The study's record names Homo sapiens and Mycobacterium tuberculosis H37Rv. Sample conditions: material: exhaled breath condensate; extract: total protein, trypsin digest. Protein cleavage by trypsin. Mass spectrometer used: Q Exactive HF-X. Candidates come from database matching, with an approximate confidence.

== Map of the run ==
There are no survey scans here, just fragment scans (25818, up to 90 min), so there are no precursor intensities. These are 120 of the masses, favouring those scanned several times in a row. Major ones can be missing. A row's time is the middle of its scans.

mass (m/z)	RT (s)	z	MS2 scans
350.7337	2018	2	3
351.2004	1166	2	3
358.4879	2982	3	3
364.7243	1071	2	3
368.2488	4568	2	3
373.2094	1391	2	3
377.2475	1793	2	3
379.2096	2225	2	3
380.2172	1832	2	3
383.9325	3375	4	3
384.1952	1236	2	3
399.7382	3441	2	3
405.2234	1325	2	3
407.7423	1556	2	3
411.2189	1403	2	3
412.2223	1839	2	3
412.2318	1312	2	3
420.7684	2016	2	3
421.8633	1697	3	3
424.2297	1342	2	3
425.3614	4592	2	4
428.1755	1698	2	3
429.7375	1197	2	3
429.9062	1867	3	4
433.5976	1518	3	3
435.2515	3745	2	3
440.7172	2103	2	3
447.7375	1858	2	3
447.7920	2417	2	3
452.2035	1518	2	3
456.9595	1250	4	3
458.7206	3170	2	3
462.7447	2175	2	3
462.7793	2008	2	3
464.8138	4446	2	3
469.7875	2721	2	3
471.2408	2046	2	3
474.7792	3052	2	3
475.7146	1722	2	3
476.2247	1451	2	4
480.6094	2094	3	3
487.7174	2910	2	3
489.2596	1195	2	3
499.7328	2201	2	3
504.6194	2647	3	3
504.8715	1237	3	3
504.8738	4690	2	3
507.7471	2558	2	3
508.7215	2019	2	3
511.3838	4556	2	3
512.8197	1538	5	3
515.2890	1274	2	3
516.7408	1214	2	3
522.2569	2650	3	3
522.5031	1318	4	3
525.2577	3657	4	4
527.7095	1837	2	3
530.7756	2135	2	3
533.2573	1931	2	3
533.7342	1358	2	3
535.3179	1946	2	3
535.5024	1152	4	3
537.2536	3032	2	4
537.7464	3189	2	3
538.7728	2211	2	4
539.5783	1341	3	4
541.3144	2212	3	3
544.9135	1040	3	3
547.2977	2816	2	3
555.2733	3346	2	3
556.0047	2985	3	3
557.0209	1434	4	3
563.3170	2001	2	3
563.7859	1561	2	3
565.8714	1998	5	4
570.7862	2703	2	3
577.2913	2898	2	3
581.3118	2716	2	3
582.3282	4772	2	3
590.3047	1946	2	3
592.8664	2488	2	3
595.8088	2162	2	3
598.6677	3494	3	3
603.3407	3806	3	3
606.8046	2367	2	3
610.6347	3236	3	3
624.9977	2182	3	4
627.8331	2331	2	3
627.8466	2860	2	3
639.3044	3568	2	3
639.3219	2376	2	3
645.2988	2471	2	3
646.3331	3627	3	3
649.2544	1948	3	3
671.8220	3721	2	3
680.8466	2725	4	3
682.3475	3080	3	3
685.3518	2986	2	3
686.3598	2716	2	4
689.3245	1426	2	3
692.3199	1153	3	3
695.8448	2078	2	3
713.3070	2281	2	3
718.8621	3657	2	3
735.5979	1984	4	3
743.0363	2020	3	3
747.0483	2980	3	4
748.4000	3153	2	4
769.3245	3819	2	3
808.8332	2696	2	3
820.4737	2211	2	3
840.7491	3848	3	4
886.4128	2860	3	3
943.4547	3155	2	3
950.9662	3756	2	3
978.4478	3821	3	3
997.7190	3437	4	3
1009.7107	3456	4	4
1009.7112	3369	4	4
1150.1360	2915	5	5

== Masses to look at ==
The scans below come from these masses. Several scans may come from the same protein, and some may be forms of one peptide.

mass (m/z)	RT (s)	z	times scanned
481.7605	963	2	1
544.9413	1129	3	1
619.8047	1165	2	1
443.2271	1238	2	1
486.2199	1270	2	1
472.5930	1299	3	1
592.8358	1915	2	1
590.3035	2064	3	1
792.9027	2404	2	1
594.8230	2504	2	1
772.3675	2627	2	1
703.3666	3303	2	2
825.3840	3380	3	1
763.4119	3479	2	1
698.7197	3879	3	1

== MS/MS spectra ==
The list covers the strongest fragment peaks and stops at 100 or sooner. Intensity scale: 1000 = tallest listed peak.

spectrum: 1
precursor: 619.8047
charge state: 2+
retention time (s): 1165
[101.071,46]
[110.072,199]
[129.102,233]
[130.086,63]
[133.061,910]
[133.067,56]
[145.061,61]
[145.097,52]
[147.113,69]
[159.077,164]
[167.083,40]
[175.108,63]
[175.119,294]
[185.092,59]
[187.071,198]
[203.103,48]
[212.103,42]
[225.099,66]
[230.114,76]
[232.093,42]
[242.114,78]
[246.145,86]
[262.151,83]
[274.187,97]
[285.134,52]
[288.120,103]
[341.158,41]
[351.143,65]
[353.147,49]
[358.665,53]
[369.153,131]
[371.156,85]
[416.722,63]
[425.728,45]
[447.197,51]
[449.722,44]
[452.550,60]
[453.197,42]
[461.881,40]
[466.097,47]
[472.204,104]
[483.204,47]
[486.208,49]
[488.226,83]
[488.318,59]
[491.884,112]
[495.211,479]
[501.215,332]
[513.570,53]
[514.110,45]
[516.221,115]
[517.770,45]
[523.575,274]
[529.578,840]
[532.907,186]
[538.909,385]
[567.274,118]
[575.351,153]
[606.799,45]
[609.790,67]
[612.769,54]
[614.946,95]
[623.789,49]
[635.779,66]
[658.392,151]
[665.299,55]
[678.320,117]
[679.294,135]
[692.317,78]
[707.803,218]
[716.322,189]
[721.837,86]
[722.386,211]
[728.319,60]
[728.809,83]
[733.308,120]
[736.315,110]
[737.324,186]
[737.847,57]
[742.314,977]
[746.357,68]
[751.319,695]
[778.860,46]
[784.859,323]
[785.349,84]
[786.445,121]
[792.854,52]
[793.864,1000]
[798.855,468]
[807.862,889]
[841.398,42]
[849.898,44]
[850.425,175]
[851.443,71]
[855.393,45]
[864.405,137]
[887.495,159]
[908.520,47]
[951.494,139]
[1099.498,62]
Assigned peaks:
175.119  y1
274.187  y2
488.318  y4
575.351  y5
722.386  y6
425.728  y7^2
951.494  y8
187.071  b2
288.120  b3
658.392  y6-CH4SO
786.445  y7-CH4SO
416.722  y7-H2O^2
887.495  y8-CH4SO
517.770  y9-H2O^2
371.156  b4-H2O
159.077  a2
101.071  imm(Q)
First choice: DATTQM[+15.9949]STLVR
Probability: 90%
Source protein: Probable conserved transmembrane protein (Rv3669, O69637, Mycobacterium tuberculosis)

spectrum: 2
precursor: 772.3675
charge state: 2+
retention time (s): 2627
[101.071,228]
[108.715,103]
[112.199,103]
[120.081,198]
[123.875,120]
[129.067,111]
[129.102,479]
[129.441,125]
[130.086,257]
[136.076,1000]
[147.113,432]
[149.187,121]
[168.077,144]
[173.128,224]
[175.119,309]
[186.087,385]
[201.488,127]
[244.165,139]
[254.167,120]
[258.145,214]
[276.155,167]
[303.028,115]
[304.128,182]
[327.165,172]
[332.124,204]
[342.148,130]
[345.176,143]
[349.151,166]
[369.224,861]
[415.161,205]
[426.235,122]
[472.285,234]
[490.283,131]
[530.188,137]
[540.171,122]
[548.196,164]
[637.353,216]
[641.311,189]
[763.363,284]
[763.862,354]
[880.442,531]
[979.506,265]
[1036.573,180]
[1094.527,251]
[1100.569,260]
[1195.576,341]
Assigned peaks:
147.113  y1
276.155  y2
490.283  y4
637.353  y5
880.442  y7
979.506  y8
1094.527  y9
1195.576  y10
186.087  b2
349.151  b3
129.102  y1-H2O
130.086  y1-NH3
258.145  y2-H2O
472.285  y4-H2O
168.077  b2-H2O
332.124  b3-NH3
548.196  b5-NH3
101.071  a1
763.363  precursor-H2O^2
763.862  precursor-NH3^2
120.081  imm(F)
136.076  imm(Y)
First choice: QGYTDVDQFTLEK
Probability: 99%
Source protein: Cyclopropane mycolic acid synthase 3 (pcaA, P9WPB3, Mycobacterium tuberculosis)

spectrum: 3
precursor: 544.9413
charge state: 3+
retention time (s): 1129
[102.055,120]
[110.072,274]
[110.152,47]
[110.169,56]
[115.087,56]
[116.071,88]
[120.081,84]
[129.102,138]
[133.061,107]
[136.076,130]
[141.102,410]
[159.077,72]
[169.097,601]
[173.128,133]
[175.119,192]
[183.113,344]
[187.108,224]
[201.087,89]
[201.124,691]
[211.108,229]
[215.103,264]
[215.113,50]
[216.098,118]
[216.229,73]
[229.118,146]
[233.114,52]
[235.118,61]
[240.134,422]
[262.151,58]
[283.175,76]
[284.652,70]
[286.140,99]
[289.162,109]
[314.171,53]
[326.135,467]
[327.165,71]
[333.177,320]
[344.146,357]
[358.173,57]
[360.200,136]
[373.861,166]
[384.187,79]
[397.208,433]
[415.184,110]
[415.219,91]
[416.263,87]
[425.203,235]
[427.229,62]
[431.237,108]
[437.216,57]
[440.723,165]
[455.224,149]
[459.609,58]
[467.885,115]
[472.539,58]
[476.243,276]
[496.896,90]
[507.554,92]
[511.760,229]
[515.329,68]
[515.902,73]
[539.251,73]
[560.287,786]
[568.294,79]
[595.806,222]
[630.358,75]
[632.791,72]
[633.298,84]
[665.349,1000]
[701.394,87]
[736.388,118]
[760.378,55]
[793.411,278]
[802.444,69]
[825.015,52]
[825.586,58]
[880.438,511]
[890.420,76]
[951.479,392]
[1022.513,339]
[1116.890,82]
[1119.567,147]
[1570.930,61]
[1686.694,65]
Assigned peaks:
175.119  y1
289.162  y3
360.200  y4
431.237  y5
568.294  y6
284.652  y6^2
665.349  y7
333.177  y7^2
736.388  y8
793.411  y9
397.208  y9^2
880.438  y10
440.723  y10^2
951.479  y11
476.243  y11^2
1022.513  y12
511.760  y12^2
1119.567  y13
560.287  y13^2
595.806  y14^2
229.118  b2
344.146  b3
215.113  y2-NH3
211.108  b2-H2O
326.135  b3-H2O
425.203  b4-H2O
102.055  a1
201.124  a2
141.102  internal AP-CO
159.077  internal AS
169.097  internal AP
187.108  internal VD-CO
215.103  internal VD
216.098  internal ASG
235.118  internal PH
240.134  internal APA
286.140  internal DVA
314.171  internal VDV
327.165  internal PAAS
384.187  internal PAASG
455.224  internal PAASGA
110.072  imm(H)
First choice: EVDVAPAASGAPHAAGGR
Probability: 99%
Source protein: Bacterioferritin BfrB (bfrB, P9WNE5, Mycobacterium tuberculosis)

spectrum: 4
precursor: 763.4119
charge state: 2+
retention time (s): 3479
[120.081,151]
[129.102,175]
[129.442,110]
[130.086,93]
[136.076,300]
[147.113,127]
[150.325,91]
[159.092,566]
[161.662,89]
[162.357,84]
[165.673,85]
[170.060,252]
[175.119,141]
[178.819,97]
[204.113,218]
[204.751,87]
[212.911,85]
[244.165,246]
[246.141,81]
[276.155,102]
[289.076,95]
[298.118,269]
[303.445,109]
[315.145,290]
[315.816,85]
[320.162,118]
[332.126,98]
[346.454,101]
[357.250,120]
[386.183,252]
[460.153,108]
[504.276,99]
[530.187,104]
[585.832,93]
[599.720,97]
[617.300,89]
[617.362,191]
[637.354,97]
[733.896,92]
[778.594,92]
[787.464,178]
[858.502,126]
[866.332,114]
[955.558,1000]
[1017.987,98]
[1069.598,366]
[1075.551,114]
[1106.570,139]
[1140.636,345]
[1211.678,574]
Assigned peaks:
175.119  y1
504.276  y4
617.362  y5
787.464  y7
858.502  y8
955.558  y9
1069.598  y10
1140.636  y11
1211.678  y12
315.145  b2
386.183  b3
298.118  b2-NH3
159.092  imm(W)
First choice: WQAANPAGLIDITR
Probability: 99%
Source protein: Possible lipoprotein LprC (lprC, O86337, Mycobacterium tuberculosis)

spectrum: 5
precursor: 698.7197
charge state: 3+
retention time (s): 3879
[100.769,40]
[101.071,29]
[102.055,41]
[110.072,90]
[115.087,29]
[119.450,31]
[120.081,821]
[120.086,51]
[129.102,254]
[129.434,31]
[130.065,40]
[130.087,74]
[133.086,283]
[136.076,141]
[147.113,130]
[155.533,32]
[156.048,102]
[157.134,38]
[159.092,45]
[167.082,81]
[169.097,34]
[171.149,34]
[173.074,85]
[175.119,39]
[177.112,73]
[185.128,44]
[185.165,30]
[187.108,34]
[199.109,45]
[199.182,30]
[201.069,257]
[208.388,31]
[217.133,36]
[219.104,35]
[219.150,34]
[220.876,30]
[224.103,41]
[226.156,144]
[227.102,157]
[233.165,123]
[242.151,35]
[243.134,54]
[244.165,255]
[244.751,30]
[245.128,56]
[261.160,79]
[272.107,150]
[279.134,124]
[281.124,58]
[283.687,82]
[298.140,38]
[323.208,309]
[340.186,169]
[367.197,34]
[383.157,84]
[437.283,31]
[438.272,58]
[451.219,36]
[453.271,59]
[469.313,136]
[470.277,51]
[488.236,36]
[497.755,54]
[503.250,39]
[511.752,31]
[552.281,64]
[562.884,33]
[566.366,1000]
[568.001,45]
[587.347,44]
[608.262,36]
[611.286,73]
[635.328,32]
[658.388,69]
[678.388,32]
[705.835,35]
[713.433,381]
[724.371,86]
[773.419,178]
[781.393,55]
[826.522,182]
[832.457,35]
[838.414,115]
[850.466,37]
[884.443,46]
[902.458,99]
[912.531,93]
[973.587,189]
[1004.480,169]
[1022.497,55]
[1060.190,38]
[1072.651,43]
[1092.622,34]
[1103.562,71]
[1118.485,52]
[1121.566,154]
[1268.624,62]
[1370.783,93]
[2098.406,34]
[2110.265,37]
Assigned peaks:
147.113  y1
244.165  y2
469.313  y4
566.366  y5
283.687  y5^2
713.433  y6
826.522  y7
973.587  y8
1072.651  y9
1370.783  y13
201.069  b2
272.107  b3
611.286  b6
724.371  b7
781.393  b8
838.414  b9
1022.497  b11
1121.566  b12
1268.624  b13
129.102  y1-H2O
130.087  y1-NH3
226.156  y2-H2O
1004.480  b11-H2O
1103.562  b12-H2O
173.074  a2
169.097  internal PA
187.108  internal SV
199.109  internal PE-CO
217.133  internal FP-CO
227.102  internal PE
233.165  internal FL-CO
243.134  internal EL
245.128  internal FP
261.160  internal FL
298.140  internal APE
323.208  internal PPK
340.186  internal PEL
453.271  internal PELL
470.277  internal FPPK
102.055  imm(E)
120.081  imm(F)
First choice: CPAPELLGGPSVFLFPPKPK
Probability: 98%
Source protein: Immunoglobulin gamma-1 heavy chain (P0DOX5, Homo sapiens) (or a close relative)

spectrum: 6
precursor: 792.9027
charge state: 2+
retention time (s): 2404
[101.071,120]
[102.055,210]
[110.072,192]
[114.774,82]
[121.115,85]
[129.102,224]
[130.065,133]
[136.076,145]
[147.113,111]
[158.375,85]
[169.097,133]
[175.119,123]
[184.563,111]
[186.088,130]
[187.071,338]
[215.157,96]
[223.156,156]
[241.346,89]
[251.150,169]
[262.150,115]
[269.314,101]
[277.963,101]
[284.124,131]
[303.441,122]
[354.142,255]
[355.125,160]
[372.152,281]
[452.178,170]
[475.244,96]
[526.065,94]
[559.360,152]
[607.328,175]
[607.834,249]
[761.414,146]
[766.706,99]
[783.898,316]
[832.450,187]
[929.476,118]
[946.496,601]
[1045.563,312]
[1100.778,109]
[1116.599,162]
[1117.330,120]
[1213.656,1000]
Assigned peaks:
175.119  y1
262.150  y2
559.360  y5
761.414  y7
832.450  y8
946.496  y9
1045.563  y10
1116.599  y11
1213.656  y12
607.328  y12^2
186.088  b2
372.152  b4
929.476  y9-NH3
354.142  b4-H2O
355.125  b4-NH3
452.178  b5-NH3
101.071  a1
783.898  precursor-H2O^2
169.097  internal PA
187.071  internal GE
284.124  internal GEP
102.055  imm(E)
607.834  y12^2 M+1
First choice: QGGEPAVNASDLIASR
Probability: 99%
Source protein: 3-hydroxyisobutyryl-CoA hydrolase (echA9, O53419, Mycobacterium tuberculosis)

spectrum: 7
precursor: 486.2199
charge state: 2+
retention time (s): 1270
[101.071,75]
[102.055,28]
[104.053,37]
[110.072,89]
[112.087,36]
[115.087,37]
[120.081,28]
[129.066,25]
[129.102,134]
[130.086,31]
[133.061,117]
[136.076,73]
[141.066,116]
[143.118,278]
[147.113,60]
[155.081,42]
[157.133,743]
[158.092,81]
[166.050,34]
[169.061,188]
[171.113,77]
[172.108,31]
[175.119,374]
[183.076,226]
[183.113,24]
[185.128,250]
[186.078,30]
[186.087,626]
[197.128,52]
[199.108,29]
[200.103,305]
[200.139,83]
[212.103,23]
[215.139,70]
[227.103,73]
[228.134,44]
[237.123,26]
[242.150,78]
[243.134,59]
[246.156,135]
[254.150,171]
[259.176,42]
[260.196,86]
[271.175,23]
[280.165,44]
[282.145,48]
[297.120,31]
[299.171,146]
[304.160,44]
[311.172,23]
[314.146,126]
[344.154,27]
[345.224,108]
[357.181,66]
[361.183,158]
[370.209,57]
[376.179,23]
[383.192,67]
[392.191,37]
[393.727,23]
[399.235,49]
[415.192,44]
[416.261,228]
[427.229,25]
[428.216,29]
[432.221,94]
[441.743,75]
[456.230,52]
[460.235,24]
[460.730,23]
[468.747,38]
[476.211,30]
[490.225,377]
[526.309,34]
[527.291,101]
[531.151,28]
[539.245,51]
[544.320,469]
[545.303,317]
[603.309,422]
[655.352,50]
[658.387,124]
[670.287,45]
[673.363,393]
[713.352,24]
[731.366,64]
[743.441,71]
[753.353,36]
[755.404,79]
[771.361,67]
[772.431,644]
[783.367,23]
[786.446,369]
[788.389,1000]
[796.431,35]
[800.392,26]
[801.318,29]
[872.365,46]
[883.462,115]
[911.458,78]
Assigned peaks:
147.113  y1
376.179  y3
539.245  y4
670.287  y5
872.365  y7
171.113  b2
129.102  y1-H2O
130.086  y1-NH3
143.118  a2
104.053  imm(M)
136.076  imm(Y)
First choice: VAMMYNDK
Probability: 90%
Source protein: UPF0182 protein Rv3193c (Rv3193c, P9WFL3, Mycobacterium tuberculosis)
Another precursor seems to contribute: ALGQIEADR (2+, m/z 486.76): y1 175.119, b2 185.128, b3 242.150, y3 361.183, b4 370.209, y4 490.225, y5 603.309, y6 731.366, y7 788.389

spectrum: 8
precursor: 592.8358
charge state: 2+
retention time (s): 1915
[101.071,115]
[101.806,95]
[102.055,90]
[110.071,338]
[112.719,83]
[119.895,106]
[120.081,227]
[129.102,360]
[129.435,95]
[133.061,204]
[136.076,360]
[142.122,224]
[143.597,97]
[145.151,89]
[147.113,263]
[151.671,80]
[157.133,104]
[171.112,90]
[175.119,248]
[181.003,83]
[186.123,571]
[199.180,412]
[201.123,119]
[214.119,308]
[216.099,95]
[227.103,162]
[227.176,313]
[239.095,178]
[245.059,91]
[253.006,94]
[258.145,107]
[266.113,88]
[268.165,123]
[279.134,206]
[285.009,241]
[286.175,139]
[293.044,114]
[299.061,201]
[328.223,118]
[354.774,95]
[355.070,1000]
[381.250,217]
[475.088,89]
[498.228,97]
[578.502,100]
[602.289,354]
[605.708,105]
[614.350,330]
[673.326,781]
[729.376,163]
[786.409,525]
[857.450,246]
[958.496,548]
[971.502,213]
Assigned peaks:
175.119  y1
602.289  y5
673.326  y6
786.409  y7
857.450  y8
958.496  y9
227.176  b2
328.223  b3
498.228  y4-NH3
381.250  b4-H2O
199.180  a2
268.165  internal LTA-H2O
286.175  internal LTA
102.055  imm(E)
First choice: LLTAIASNPER
Probability: 99%
Source protein: Probable transcriptional regulatory protein (Possibly TetR-family) (Rv0158, O53641, Mycobacterium tuberculosis)

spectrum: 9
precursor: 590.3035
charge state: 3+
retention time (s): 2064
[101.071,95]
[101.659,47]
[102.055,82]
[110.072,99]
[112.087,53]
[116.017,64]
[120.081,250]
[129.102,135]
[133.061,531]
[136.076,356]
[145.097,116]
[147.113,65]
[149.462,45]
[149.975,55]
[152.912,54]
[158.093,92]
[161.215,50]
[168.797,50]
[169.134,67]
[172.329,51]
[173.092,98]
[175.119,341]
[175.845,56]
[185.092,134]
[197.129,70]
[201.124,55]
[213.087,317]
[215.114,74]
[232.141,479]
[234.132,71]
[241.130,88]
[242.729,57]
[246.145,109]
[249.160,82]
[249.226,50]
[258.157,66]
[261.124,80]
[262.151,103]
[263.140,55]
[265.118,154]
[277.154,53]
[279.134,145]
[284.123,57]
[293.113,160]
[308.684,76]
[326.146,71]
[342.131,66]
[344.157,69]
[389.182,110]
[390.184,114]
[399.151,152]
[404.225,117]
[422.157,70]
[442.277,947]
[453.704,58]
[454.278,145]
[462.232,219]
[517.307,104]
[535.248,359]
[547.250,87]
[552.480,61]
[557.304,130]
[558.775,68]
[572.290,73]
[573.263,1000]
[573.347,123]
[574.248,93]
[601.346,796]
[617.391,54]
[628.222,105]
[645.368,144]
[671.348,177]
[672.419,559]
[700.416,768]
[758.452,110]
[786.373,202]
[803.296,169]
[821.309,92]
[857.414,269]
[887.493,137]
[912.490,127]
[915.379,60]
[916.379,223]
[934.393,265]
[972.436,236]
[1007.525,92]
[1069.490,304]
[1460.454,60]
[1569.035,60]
Assigned peaks:
175.119  y1
442.277  y4
557.304  y5
671.348  y6
786.373  y7
857.414  y8
972.436  y9
1069.490  y10
535.248  y10^2
258.157  b2
454.278  b4
601.346  b5
700.416  b6
912.490  b8
158.093  y1-NH3
241.130  b2-NH3
573.347  a5
672.419  a6
284.123  internal PDA
399.151  internal PDAD
628.222  internal PDADND
112.087  imm(R-NH3)
120.081  imm(F)
First choice: TRPVFVPDADNDPVAR
Probability: 99%
Source protein: UPF0182 protein Rv3193c (Rv3193c, P9WFL3, Mycobacterium tuberculosis)

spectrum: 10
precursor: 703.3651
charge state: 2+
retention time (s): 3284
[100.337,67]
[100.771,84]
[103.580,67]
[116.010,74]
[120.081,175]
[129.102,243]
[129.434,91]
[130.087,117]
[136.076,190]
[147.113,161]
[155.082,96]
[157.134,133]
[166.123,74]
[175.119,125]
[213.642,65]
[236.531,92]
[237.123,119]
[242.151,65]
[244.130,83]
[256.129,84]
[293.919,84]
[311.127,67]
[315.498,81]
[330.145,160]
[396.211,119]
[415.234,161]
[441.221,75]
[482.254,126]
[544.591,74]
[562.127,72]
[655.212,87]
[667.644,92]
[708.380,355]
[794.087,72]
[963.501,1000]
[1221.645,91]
Assigned peaks:
175.119  y1
441.221  y3
708.380  y6
963.501  y9
482.254  y9^2
330.145  b3
396.211  y7-H2O^2
155.082  internal PG
256.129  internal PGT
120.081  imm(F)
First choice: [-17.0265]-QFAIPGTPGLEHR
Probability: 90%
Source protein: 2-oxoglutarate oxidoreductase subunit KorA (korA, O53182, Mycobacterium tuberculosis)

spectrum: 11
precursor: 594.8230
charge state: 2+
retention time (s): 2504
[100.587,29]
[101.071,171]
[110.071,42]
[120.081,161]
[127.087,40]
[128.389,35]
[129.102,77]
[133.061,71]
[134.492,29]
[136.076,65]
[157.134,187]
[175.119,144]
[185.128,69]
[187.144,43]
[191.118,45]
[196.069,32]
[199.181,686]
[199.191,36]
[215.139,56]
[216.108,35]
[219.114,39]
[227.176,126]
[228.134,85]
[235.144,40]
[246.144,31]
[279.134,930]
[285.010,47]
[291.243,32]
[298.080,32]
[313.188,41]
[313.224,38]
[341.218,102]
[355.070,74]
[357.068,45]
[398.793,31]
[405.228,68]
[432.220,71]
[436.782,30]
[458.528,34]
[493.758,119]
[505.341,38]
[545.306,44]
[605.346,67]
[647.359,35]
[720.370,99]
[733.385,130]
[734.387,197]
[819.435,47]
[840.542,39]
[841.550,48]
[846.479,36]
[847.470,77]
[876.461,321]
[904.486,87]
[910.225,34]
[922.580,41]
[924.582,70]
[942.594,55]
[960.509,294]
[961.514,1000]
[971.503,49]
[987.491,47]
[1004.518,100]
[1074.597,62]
Assigned peaks:
175.119  y1
405.228  y3
605.346  y5
720.370  y6
819.435  y7
876.461  y8
1004.518  y9
185.128  b2
313.188  b3
987.491  y9-NH3
493.758  y9-H2O^2
157.134  a2
101.071  imm(Q)
First choice: AIQGVDSIVMR
Probability: 99%
Source protein: Possible lipoprotein LprC (lprC, O86337, Mycobacterium tuberculosis)

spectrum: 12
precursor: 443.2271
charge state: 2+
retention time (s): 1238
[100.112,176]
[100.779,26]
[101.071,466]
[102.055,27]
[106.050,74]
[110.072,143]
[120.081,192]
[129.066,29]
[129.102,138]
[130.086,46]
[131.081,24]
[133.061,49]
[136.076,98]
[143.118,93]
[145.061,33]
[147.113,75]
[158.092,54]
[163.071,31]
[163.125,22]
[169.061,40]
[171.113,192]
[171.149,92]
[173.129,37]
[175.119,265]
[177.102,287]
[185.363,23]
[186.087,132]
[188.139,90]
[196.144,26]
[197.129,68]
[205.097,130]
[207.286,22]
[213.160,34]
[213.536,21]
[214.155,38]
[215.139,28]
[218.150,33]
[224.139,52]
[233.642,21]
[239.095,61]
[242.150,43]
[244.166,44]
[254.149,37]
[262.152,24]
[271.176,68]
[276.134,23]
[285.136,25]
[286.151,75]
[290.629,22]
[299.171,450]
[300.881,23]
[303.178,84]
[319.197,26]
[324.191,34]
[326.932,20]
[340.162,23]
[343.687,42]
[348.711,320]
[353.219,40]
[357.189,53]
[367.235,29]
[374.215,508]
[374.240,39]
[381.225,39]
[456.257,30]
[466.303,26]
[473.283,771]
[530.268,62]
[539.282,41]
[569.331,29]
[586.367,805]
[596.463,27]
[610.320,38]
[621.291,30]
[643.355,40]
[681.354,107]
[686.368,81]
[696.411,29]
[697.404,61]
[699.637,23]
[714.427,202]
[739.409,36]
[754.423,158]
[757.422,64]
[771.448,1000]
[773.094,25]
Assigned peaks:
147.113  y1
218.150  y2
319.197  y3
539.282  y5
610.320  y6
681.354  y7
205.097  b2
276.134  b3
129.102  y1-H2O
130.086  y1-NH3
177.102  a2
120.081  imm(F)
136.076  imm(Y)
First choice: GFAAYGTAK
Probability: 90%
Source protein: Uncharacterized oxidoreductase Rv0927c (Rv0927c, P9WGQ5, Mycobacterium tuberculosis)
Another precursor seems to contribute: IGQLVAQR (2+, m/z 442.77): b2 171.113, y1 175.119, b3 299.171, y2 303.178, y3 374.215, y4 473.283, y5 586.367, y6 714.427, y7 771.448

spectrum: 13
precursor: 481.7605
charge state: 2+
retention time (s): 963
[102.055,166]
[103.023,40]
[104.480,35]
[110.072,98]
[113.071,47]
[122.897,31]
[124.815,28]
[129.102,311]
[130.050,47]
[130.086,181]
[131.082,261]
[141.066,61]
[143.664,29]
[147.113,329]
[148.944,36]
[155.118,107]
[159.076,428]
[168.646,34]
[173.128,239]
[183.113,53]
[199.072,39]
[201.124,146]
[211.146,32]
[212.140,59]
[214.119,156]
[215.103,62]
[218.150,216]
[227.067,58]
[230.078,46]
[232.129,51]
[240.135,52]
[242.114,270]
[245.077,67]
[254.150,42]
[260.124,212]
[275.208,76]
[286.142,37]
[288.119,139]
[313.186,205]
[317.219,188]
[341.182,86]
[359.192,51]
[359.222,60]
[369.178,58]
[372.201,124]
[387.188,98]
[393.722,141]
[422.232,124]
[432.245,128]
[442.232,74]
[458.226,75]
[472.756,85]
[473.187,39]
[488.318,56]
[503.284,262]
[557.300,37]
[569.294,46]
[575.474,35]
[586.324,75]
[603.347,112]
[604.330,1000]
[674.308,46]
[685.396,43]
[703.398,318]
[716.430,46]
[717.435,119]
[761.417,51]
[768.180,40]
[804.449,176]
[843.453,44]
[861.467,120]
Assigned peaks:
147.113  y1
218.150  y2
317.219  y3
432.245  y4
503.284  y5
604.330  y6
703.398  y7
804.449  y8
861.467  y9
159.076  b2
260.124  b3
359.192  b4
129.102  y1-H2O
130.086  y1-NH3
201.124  y2-NH3
586.324  y6-H2O
393.722  y8-H2O^2
843.453  y9-H2O
422.232  y9-H2O^2
141.066  b2-H2O
242.114  b3-H2O
341.182  b4-H2O
442.232  b5-H2O
131.082  a2
232.129  a3
472.756  precursor-H2O^2
215.103  internal DV
286.142  internal ADV
288.119  internal TAD
387.188  internal VTAD
First choice: TGTVTADVAK
Probability: 99%
Source protein: Large ribosomal subunit protein uL1 (rplA, P9WHC7, Mycobacterium tuberculosis)

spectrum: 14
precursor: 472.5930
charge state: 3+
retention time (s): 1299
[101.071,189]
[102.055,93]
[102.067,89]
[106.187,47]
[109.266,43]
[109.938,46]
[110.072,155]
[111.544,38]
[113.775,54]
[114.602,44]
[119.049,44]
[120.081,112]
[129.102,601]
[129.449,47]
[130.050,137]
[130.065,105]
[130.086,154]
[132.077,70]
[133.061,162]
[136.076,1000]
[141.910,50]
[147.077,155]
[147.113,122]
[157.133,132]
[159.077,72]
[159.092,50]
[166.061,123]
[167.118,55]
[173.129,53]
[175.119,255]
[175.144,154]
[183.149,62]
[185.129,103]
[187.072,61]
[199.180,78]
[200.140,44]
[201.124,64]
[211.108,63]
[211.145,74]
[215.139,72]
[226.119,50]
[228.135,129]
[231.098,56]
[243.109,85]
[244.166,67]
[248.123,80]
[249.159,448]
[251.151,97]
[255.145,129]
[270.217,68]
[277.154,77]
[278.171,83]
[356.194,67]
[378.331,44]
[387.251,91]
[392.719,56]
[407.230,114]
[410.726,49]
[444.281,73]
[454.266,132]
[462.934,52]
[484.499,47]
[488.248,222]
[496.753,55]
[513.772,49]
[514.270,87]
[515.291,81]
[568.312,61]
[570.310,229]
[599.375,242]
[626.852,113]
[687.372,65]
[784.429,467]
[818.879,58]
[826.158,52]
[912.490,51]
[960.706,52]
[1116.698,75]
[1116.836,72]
Assigned peaks:
175.119  y1
488.248  y4
687.372  y6
784.429  y7
392.719  y7^2
912.490  y8
513.772  y9^2
570.310  y10^2
626.852  y11^2
277.154  b2
249.159  a2
356.194  internal LNQ
101.071  imm(Q)
136.076  imm(Y)
First choice: YLLNQPAKPTDR
Probability: 99%
Source protein: Medium/long-chain-fatty-acid--CoA ligase FadD6 (fadD6, O05307, Mycobacterium tuberculosis)

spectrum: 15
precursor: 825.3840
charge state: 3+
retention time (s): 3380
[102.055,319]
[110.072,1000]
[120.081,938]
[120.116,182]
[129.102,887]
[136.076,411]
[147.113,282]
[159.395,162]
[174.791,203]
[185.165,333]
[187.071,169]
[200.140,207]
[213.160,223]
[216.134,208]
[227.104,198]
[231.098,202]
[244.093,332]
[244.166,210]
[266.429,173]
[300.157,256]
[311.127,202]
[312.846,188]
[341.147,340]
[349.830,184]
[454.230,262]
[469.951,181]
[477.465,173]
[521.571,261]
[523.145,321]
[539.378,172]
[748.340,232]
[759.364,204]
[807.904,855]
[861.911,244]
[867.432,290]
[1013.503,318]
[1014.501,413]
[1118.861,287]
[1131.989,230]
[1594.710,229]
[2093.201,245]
Assigned peaks: none
First choice: unassigned

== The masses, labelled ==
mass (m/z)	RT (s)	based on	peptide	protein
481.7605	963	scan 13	TGTVTADVAK	rplA
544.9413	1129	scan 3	EVDVAPAASGAPHAAGGR	bfrB
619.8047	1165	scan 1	DATTQM[+15.9949]STLVR	Probable conserved transmembrane protein (O69637)
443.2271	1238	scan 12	GFAAYGTAK	Rv0927c
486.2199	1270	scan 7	VAMMYNDK	Rv3193c
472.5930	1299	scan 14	YLLNQPAKPTDR	fadD6
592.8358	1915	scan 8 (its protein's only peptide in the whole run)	LLTAIASNPER	Probable transcriptional regulatory protein (Possibly TetR-family) (O53641) (rests on one peptide)
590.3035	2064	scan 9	TRPVFVPDADNDPVAR	Rv3193c
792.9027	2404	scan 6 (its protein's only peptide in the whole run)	QGGEPAVNASDLIASR	echA9 (rests on one peptide)
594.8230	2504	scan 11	AIQGVDSIVMR	lprC
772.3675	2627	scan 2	QGYTDVDQFTLEK	pcaA
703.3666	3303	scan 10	[-17.0265]-QFAIPGTPGLEHR	korA
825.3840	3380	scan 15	not assigned	-
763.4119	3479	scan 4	WQAANPAGLIDITR	lprC
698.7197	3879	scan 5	CPAPELLGGPSVFLFPPKPK	Immunoglobulin gamma-1 heavy chain (P0DOX5) (or a close relative)

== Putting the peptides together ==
- Scans 4 and 11: 2 peptides of Possible lipoprotein LprC (lprC, O86337, Mycobacterium tuberculosis). These scans cover residues 84-97 and 123-133 of its 180 residues.
- Scans 7 and 9: 2 peptides of UPF0182 protein Rv3193c (Rv3193c, P9WFL3, Mycobacterium tuberculosis). These scans cover residues 87-102 and 871-878 of its 992 residues.